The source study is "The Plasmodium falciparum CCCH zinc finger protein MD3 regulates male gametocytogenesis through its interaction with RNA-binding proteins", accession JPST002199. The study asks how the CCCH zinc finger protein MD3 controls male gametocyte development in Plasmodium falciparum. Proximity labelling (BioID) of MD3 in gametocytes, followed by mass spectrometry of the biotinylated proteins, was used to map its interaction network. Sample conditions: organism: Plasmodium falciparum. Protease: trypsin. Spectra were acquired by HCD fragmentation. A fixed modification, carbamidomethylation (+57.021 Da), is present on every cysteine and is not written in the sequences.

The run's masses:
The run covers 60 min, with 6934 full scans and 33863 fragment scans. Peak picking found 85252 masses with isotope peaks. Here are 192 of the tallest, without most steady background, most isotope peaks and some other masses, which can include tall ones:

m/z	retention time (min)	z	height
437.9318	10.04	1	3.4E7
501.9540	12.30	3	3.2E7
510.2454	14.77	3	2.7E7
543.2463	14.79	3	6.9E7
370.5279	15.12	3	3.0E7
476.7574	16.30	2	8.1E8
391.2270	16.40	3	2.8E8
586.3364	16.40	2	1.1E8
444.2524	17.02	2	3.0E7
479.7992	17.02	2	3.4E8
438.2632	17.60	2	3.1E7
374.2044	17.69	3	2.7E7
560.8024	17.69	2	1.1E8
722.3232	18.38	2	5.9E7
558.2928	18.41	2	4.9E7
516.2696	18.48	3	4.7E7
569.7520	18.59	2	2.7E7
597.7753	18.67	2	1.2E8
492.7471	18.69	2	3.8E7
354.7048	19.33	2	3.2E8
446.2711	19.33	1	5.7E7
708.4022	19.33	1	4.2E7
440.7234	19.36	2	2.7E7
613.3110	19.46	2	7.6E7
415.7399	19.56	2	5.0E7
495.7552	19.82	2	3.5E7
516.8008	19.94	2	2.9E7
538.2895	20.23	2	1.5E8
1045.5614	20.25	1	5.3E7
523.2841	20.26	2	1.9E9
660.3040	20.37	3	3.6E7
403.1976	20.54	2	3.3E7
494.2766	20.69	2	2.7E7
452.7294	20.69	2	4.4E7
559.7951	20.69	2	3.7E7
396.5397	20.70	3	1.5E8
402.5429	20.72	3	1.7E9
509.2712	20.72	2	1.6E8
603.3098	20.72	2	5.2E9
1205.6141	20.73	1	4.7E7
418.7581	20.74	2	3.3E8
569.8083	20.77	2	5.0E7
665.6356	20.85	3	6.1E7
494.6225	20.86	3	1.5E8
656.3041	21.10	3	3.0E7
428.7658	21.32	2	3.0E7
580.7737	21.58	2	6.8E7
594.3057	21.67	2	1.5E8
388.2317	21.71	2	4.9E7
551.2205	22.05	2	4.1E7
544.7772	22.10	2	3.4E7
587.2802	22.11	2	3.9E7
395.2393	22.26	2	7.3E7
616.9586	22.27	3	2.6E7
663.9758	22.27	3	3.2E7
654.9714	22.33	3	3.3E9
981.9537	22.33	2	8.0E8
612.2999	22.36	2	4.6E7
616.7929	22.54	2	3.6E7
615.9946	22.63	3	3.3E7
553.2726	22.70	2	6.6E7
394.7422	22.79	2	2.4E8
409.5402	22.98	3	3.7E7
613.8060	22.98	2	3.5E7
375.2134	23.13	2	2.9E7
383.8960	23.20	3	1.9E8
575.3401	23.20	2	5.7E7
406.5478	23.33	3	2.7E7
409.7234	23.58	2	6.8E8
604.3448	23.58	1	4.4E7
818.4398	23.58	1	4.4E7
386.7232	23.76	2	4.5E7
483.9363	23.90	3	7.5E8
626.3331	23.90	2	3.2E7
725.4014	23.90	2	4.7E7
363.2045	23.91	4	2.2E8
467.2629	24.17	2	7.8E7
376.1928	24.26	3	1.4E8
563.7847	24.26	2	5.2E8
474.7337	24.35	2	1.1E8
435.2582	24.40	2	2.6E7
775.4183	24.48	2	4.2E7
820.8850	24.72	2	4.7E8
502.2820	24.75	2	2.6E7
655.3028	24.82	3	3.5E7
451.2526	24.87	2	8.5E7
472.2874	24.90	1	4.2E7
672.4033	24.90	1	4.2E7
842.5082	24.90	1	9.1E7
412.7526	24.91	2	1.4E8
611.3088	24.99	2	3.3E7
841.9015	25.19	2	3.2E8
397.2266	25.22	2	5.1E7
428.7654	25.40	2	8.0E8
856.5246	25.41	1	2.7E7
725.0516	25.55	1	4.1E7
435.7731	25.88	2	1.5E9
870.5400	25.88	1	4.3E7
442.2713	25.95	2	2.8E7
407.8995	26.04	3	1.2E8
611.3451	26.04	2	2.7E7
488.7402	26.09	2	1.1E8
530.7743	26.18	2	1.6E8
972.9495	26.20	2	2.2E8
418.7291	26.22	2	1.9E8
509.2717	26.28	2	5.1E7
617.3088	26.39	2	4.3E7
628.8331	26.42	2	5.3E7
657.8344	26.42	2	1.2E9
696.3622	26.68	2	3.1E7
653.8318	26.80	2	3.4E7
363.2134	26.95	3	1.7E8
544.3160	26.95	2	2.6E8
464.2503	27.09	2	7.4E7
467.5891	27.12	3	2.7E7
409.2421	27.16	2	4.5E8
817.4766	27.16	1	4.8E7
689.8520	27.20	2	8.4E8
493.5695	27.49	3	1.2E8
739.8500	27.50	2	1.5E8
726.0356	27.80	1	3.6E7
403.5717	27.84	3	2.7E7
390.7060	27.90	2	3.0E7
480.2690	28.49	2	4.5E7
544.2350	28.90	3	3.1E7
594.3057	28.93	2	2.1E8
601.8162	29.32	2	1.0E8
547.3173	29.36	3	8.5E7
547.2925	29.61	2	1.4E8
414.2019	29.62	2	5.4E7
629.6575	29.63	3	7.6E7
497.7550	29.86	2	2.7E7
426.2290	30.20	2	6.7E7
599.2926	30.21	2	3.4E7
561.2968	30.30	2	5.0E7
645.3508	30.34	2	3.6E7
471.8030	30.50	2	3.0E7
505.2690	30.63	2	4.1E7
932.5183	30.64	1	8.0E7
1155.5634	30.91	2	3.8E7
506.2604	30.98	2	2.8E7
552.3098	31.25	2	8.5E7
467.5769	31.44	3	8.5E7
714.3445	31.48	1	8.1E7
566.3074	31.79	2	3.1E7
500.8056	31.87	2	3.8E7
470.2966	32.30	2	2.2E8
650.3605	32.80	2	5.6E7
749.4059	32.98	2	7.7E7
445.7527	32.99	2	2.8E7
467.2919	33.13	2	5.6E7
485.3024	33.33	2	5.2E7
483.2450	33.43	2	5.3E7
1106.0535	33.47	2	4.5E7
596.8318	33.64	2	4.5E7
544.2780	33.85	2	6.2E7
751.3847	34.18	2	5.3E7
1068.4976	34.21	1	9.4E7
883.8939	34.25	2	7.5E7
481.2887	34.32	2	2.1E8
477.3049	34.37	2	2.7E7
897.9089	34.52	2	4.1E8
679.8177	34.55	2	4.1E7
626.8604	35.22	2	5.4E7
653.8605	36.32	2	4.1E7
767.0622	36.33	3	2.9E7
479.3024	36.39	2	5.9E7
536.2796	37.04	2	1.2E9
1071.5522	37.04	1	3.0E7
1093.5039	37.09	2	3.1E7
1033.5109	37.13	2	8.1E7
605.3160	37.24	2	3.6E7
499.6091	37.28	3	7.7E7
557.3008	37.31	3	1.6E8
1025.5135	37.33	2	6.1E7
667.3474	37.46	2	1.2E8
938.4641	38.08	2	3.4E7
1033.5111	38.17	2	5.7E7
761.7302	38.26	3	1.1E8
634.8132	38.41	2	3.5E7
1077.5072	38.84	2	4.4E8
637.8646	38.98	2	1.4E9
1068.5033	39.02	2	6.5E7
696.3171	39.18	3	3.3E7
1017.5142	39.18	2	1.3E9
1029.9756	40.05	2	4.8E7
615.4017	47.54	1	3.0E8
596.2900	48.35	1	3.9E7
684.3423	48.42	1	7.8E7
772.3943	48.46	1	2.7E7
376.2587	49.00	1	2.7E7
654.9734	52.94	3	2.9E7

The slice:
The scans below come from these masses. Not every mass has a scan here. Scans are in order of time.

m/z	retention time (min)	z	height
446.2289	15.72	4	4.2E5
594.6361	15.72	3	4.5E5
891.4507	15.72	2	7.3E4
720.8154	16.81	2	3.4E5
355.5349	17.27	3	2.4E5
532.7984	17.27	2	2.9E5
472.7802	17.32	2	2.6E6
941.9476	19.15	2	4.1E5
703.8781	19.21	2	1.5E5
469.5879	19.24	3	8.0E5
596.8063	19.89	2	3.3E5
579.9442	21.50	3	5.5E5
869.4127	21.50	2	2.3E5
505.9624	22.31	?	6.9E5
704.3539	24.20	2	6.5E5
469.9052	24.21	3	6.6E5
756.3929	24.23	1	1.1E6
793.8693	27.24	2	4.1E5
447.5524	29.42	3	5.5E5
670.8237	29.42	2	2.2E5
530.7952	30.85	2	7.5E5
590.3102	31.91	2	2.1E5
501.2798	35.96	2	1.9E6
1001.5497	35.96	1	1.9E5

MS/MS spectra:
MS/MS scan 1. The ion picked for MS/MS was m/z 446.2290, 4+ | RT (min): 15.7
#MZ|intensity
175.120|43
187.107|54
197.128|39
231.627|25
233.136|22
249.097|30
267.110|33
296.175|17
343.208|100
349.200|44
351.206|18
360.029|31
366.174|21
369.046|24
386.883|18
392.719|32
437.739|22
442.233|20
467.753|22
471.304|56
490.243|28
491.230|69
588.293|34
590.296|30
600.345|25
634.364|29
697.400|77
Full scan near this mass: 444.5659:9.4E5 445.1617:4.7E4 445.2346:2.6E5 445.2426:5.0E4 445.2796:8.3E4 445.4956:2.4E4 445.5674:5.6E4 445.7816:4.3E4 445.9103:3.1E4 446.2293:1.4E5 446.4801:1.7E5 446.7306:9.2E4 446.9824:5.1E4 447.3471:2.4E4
Matched peaks:
| m/z | ion |
|---|---|
| 175.120 | y1 |
| 233.136 | y6³⁺ |
| 249.097 | internal EH-H2O |
| 267.110 | internal EH |
| 343.208 | y3 |
| 349.200 | y6²⁺ |
| 366.174 | internal EHV |
| 392.719 | y7²⁺ |
| 471.304 | y4 |
| 490.243 | b4-H2O |
| 491.230 | b4-NH3 |
| 588.293 | y10²⁺ |
| 590.296 | b5-NH3 |
| 600.345 | y5 |
| 697.400 | y6 |
Candidate peptides: {"QIEHVYNNSPEKPAR": "99%"}

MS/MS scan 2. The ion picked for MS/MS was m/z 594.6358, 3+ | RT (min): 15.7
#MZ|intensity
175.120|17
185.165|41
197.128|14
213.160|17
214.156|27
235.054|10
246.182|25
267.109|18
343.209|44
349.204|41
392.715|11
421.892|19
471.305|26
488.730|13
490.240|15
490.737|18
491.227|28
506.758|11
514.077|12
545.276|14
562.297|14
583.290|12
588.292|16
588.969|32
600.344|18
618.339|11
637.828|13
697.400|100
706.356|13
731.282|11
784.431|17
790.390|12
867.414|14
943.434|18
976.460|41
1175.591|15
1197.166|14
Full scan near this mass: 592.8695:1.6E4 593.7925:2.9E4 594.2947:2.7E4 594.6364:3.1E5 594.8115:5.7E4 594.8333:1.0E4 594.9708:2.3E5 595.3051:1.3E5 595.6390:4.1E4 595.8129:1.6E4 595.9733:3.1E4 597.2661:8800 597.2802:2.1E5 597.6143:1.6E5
The same neutral mass as scan 1, in a different charge state and at about the same time. Recurring here: scan 1's y1, y3, y4, y5, y6, y6²⁺, y7²⁺ and y10²⁺.
Matched peaks:
| m/z | ion |
|---|---|
| 175.120 | y1 |
| 214.156 | a2 |
| 267.109 | internal EH |
| 343.209 | y3 |
| 349.204 | y6²⁺ |
| 392.715 | y7²⁺ |
| 471.305 | y4 |
| 490.240 | b4-H2O |
| 490.737 | b8-H2O²⁺ |
| 491.227 | b4-NH3 |
| 506.758 | y9²⁺ |
| 588.292 | y10²⁺ |
| 588.969 | precursor-NH3³⁺ |
| 600.344 | y5 |
| 637.828 | y11²⁺ |
| 697.400 | y6 |
| 706.356 | y12²⁺ |
| 784.431 | y7 |
| 867.414 | b7-NH3 |
| 1175.591 | y10 |
Candidate peptides: {"QIEHVYNNSPEKPAR": "99%"}

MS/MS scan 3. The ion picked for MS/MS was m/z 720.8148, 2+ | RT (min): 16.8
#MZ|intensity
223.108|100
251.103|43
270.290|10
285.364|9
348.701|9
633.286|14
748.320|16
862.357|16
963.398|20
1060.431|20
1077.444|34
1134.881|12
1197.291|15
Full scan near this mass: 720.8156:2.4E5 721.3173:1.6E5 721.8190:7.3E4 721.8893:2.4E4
Matched peaks:
| m/z | ion |
|---|---|
| 223.108 | a2 |
| 251.103 | b2 |
| 633.286 | y5 |
| 748.320 | y6 |
| 862.357 | y7 |
| 963.398 | y8 |
| 1060.431 | y9-NH3 |
| 1077.444 | y9 |
Candidate peptides: {"SYINTNDDENQK": "99%"}

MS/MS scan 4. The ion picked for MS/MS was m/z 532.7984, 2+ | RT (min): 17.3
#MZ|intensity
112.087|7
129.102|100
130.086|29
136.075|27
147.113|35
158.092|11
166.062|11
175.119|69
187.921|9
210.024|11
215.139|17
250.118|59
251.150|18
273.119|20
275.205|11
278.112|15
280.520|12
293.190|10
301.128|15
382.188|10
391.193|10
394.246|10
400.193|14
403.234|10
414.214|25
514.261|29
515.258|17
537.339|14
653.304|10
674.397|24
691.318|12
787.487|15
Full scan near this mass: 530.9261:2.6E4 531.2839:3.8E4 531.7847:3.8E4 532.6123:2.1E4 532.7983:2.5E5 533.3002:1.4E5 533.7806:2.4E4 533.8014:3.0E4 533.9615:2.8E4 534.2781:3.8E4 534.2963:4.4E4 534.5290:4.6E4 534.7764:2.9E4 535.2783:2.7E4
Matched peaks:
| m/z | ion |
|---|---|
| 129.102 | y1-H2O |
| 130.086 | y1-NH3 |
| 136.075 | immonium Y |
| 147.113 | y1 |
| 250.118 | a2 |
| 275.205 | y2 |
| 278.112 | b2 |
| 391.193 | b3 |
| 394.246 | y6²⁺ |
| 414.214 | internal YLH |
| 537.339 | y4 |
| 674.397 | y5 |
| 691.318 | b5 |
| 787.487 | y6 |
Candidate peptides: {"NYLHYVKK": "99%"}

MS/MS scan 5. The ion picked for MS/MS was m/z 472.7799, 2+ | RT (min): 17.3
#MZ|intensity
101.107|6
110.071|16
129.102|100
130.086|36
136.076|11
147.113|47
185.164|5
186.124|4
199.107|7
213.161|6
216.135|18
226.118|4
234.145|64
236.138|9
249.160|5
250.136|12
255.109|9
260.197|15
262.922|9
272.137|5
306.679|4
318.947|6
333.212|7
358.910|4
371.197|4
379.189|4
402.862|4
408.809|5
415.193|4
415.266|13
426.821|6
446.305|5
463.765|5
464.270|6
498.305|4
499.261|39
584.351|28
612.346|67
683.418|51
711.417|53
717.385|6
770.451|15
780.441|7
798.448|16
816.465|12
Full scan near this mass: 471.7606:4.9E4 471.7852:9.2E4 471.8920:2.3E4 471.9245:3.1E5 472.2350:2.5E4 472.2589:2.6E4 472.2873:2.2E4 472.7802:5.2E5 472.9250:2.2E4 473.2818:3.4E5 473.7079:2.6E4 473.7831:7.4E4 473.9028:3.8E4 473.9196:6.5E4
Matched peaks:
| m/z | ion |
|---|---|
| 101.107 | immonium K |
| 129.102 | y1-H2O |
| 130.086 | y1-NH3 |
| 147.113 | y1 |
| 185.164 | internal LV-CO |
| 213.161 | internal LV |
| 216.135 | y2-H2O |
| 234.145 | y2 |
| 250.136 | b4²⁺ |
| 255.109 | b2-NH3 |
| 272.137 | b2 |
| 306.679 | b5²⁺ |
| 333.212 | y3 |
| 415.266 | y7²⁺ |
| 446.305 | y4 |
| 464.270 | precursor-NH3²⁺ |
| 499.261 | b4 |
| 584.351 | a5 |
| 612.346 | b5 |
| 683.418 | a6 |
| 711.417 | b6 |
| 770.451 | a7 |
| 780.441 | b7-H2O |
| 798.448 | b7 |
Candidate peptides: {"DRVQLVSK": "99%"}

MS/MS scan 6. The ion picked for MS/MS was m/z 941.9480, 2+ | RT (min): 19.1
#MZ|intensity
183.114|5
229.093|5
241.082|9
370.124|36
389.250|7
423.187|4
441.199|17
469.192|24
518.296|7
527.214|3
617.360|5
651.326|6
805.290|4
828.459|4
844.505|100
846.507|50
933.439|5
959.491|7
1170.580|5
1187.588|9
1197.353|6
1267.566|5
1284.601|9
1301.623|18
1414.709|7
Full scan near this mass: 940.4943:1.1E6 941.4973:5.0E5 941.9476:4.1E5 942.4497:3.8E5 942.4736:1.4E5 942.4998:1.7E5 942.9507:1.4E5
Matched peaks:
| m/z | ion |
|---|---|
| 229.093 | internal NN |
| 241.082 | b2 |
| 370.124 | b3 |
| 389.250 | y3 |
| 441.199 | a4 |
| 469.192 | b4 |
| 518.296 | y4 |
| 617.360 | y5 |
| 933.439 | precursor-NH3²⁺ |
| 959.491 | y8 |
| 1187.588 | y10 |
| 1284.601 | y11-NH3 |
| 1301.623 | y11 |
| 1414.709 | y12 |
Candidate peptides: {"[-17.0265]-QEEVINNNNNNVENKK": "99%"}

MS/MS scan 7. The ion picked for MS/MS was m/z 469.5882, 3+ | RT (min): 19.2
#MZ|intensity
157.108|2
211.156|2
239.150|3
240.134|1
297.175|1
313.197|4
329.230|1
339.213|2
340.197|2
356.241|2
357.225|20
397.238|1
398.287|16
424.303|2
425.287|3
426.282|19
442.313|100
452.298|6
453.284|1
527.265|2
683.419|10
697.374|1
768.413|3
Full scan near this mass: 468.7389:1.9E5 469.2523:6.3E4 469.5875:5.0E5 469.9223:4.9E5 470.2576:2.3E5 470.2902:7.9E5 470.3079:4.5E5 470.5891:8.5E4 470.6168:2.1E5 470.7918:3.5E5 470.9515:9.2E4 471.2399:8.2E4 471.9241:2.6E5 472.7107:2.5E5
Matched peaks:
| m/z | ion |
|---|---|
| 157.108 | y1-H2O |
| 527.265 | y4 |
| 697.374 | y6 |
| 768.413 | y7 |
Candidate peptides: {"EGKNPIAAVTHNR": "90%"}

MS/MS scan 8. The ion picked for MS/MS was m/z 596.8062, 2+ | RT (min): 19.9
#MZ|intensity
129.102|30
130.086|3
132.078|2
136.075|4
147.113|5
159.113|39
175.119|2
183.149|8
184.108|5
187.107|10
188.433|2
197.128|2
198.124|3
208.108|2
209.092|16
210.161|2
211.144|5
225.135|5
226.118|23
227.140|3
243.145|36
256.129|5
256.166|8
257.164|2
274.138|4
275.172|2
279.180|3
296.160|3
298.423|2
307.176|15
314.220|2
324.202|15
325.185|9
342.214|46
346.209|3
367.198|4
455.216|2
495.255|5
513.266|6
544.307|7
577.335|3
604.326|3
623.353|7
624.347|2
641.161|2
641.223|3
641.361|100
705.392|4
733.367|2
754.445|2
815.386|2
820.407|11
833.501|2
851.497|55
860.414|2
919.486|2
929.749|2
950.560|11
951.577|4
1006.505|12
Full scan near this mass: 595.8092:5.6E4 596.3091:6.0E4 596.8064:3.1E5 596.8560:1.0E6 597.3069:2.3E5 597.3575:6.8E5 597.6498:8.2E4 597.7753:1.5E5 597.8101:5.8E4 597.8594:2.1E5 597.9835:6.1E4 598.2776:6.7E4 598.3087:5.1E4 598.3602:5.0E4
Matched peaks:
| m/z | ion |
|---|---|
| 129.102 | y1-H2O |
| 130.086 | y1-NH3 |
| 147.113 | y1 |
| 159.113 | a2 |
| 187.107 | b2 |
| 256.129 | b3-H2O |
| 274.138 | b3 |
| 604.326 | y5 |
| 733.367 | y6 |
| 820.407 | y7 |
| 919.486 | y8 |
| 1006.505 | y9 |
Candidate peptides: {"SVSVSENETIK": "99%"}

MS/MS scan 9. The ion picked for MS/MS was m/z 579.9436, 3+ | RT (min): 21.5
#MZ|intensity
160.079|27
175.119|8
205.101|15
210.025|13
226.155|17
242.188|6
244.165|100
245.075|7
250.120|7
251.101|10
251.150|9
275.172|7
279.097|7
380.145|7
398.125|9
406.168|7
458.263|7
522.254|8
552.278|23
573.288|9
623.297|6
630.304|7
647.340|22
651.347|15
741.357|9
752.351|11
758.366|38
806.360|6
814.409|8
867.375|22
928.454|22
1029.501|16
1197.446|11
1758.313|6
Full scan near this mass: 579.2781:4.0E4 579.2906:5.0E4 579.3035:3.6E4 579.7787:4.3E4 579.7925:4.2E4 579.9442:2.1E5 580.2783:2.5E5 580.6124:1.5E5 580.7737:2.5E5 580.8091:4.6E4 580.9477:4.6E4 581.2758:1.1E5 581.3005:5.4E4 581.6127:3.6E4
Matched peaks:
| m/z | ion |
|---|---|
| 226.155 | y2-H2O |
| 242.188 | b2 |
| 244.165 | y2 |
| 245.075 | internal DE |
| 251.101 | internal YD-CO |
| 279.097 | internal YD |
| 380.145 | internal TYD |
| 458.263 | b4 |
| 522.254 | y4 |
| 573.288 | b5 |
| 623.297 | y5 |
| 630.304 | b6 |
| 752.351 | y6 |
| 758.366 | b7 |
| 867.375 | y7 |
Candidate peptides: {"KITDDGQIDETYDPK": "99%"}
Probably mixed in: MTNYVNYGAK/2 at m/z 580.77, with y3 275.172, y5 552.278, y6 651.347, y7 814.409, y8 928.454, y9 1029.501

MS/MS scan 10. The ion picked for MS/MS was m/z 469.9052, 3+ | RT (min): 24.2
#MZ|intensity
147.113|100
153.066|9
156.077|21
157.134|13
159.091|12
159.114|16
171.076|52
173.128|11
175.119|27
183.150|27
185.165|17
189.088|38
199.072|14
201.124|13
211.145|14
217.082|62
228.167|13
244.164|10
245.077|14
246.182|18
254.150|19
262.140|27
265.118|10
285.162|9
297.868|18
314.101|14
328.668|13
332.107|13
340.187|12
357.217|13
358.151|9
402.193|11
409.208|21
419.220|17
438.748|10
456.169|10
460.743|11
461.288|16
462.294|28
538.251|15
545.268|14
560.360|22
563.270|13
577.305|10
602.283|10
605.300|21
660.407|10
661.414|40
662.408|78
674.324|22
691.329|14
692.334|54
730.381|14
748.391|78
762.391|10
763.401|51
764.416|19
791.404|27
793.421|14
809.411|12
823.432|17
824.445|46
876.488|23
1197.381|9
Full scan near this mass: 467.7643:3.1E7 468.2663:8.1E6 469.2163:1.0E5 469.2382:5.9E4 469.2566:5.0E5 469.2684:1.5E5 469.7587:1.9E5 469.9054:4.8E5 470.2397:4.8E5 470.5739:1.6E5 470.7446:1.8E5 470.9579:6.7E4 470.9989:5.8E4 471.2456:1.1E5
Matched peaks:
| m/z | ion |
|---|---|
| 147.113 | y1 |
| 189.088 | a2 |
| 199.072 | b2-H2O |
| 217.082 | b2 |
| 262.140 | y2 |
| 314.101 | internal DES-H2O |
| 332.107 | internal DES |
| 340.187 | internal PIE |
| 409.208 | y3 |
| 438.748 | y7²⁺ |
| 538.251 | y4 |
| 602.283 | internal PIEFD |
| 730.381 | y6-H2O |
| 748.391 | y6 |
| 876.488 | y7 |
Candidate peptides: {"TDESVKPIEFDK": "99%"}

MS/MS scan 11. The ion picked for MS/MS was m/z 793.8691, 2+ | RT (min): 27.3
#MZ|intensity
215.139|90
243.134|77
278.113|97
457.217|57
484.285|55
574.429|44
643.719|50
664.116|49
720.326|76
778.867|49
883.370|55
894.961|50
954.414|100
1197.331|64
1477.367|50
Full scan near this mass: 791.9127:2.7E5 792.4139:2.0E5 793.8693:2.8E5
Matched peaks:
| m/z | ion |
|---|---|
| 215.139 | a2 |
| 243.134 | b2 |
| 278.113 | internal YN |
| 720.326 | y6 |
| 883.370 | y7 |
| 954.414 | y8 |
Candidate peptides: {"ELYNIAYTNEDNK": "90%"}

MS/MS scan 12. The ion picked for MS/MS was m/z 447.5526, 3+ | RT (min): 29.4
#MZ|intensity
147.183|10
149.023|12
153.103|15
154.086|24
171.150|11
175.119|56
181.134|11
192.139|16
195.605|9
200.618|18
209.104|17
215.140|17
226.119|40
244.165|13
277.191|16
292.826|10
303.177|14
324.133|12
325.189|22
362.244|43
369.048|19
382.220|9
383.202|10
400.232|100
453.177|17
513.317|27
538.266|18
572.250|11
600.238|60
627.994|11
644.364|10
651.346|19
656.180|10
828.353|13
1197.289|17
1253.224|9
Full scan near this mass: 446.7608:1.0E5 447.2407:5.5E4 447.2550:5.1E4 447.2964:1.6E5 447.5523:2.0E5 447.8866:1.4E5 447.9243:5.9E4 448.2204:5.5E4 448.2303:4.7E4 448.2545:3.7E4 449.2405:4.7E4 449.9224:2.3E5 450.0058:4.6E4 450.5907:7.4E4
Matched peaks:
| m/z | ion |
|---|---|
| 175.119 | y1 |
| 200.618 | y3²⁺ |
| 209.104 | b2 |
| 226.119 | internal PQ |
| 303.177 | y2 |
| 324.133 | b3 |
| 382.220 | y3-H2O |
| 383.202 | y3-NH3 |
| 400.232 | y3 |
| 453.177 | b4 |
| 513.317 | y4 |
| 572.250 | a5 |
| 600.238 | b5 |
| 644.364 | y5 |
Candidate peptides: {"AHDEFPMLPQR": "99%"}

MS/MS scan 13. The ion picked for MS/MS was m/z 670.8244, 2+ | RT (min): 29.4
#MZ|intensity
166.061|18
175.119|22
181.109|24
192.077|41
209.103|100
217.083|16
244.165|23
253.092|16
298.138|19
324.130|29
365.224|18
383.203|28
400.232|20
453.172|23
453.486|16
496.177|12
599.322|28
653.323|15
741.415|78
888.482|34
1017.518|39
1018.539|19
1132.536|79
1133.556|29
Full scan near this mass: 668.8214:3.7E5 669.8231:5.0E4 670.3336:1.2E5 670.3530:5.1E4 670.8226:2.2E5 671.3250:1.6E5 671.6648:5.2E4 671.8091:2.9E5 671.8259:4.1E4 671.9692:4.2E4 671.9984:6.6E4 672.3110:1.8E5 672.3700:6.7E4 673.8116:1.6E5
Same neutral mass as scan 12, at another charge and at about the same time. Recurring here: that scan's b2, b3, b4, y1 and y3.
Matched peaks:
| m/z | ion |
|---|---|
| 175.119 | y1 |
| 181.109 | a2 |
| 209.103 | b2 |
| 253.092 | internal HD |
| 324.130 | b3 |
| 383.203 | y3-NH3 |
| 400.232 | y3 |
| 453.172 | b4 |
| 741.415 | y6 |
| 888.482 | y7 |
| 1017.518 | y8 |
| 1132.536 | y9 |
Candidate peptides: {"AHDEFPMLPQR": "99%"}

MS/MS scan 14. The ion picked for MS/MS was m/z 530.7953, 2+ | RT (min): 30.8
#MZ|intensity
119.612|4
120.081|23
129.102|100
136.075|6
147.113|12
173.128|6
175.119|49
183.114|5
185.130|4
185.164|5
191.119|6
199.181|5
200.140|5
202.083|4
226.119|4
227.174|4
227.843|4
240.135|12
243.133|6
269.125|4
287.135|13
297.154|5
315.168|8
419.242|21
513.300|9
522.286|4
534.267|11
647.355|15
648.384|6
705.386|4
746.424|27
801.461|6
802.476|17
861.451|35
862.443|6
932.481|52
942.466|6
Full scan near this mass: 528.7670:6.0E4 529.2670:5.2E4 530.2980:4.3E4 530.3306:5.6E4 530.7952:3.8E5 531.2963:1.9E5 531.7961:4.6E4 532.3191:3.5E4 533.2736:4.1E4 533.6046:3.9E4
Matched peaks:
| m/z | ion |
|---|---|
| 175.119 | y1 |
| 183.114 | b2-NH3 |
| 200.140 | b2 |
| 297.154 | b3-H2O |
| 315.168 | b3 |
| 419.242 | y3 |
| 522.286 | precursor-NH3²⁺ |
| 534.267 | y4 |
| 647.355 | y5 |
| 746.424 | y6 |
| 861.451 | y7 |
| 932.481 | y8 |
Candidate peptides: {"KADVLDLMR": "99%"}

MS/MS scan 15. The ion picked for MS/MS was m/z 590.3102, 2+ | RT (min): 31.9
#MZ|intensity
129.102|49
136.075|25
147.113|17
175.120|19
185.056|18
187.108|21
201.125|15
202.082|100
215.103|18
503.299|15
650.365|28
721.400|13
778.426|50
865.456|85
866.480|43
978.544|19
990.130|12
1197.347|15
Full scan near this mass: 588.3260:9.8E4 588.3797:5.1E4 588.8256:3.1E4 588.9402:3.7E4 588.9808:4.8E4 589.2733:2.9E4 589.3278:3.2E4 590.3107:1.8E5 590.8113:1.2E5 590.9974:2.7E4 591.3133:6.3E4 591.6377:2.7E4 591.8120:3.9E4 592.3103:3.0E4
Matched peaks:
| m/z | ion |
|---|---|
| 175.120 | y1 |
| 185.056 | b2-NH3 |
| 201.125 | internal LS |
| 202.082 | b2 |
| 503.299 | y5 |
| 650.365 | y6 |
| 721.400 | y7 |
| 778.426 | y8 |
| 865.456 | y9 |
| 978.544 | y10 |
Candidate peptides: {"SNLSGAFASLGR": "99%"}

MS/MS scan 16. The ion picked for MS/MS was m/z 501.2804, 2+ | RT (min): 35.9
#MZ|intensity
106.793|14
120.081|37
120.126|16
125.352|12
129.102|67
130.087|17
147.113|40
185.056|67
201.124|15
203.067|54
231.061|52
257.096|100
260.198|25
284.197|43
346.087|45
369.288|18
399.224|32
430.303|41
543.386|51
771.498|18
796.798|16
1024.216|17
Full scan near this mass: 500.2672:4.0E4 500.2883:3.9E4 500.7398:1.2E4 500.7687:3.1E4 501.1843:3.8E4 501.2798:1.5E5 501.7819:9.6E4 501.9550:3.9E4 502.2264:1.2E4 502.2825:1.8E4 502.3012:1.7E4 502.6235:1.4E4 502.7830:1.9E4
Matched peaks:
| m/z | ion |
|---|---|
| 129.102 | y1-H2O |
| 130.087 | y1-NH3 |
| 147.113 | y1 |
| 203.067 | a2 |
| 231.061 | b2 |
| 260.198 | y2 |
| 284.197 | internal IIG |
| 346.087 | b3 |
| 399.224 | internal DIIG |
| 430.303 | y4 |
| 543.386 | y5 |
| 771.498 | y7 |
Candidate peptides: {"DDDIIGIIK": "99%"}

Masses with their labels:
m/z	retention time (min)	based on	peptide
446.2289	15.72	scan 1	QIEHVYNNSPEKPAR
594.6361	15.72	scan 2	QIEHVYNNSPEKPAR
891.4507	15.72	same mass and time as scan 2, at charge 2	QIEHVYNNSPEKPAR
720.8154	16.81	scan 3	SYINTNDDENQK
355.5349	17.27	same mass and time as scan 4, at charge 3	NYLHYVKK
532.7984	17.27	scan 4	NYLHYVKK
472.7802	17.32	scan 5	DRVQLVSK
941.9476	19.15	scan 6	[-17.0265]-QEEVINNNNNNVENKK
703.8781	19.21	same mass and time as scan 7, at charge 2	EGKNPIAAVTHNR
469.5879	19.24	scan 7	EGKNPIAAVTHNR
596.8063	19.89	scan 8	SVSVSENETIK
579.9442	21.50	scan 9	KITDDGQIDETYDPK
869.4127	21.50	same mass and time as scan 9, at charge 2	KITDDGQIDETYDPK
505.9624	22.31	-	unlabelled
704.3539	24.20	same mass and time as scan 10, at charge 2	TDESVKPIEFDK
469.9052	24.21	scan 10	TDESVKPIEFDK
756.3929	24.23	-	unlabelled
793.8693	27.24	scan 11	ELYNIAYTNEDNK
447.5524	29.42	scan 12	AHDEFPMLPQR
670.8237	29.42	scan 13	AHDEFPMLPQR
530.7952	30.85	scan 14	KADVLDLMR
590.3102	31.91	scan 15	SNLSGAFASLGR
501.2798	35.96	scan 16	DDDIIGIIK
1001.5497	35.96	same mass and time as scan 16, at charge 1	DDDIIGIIK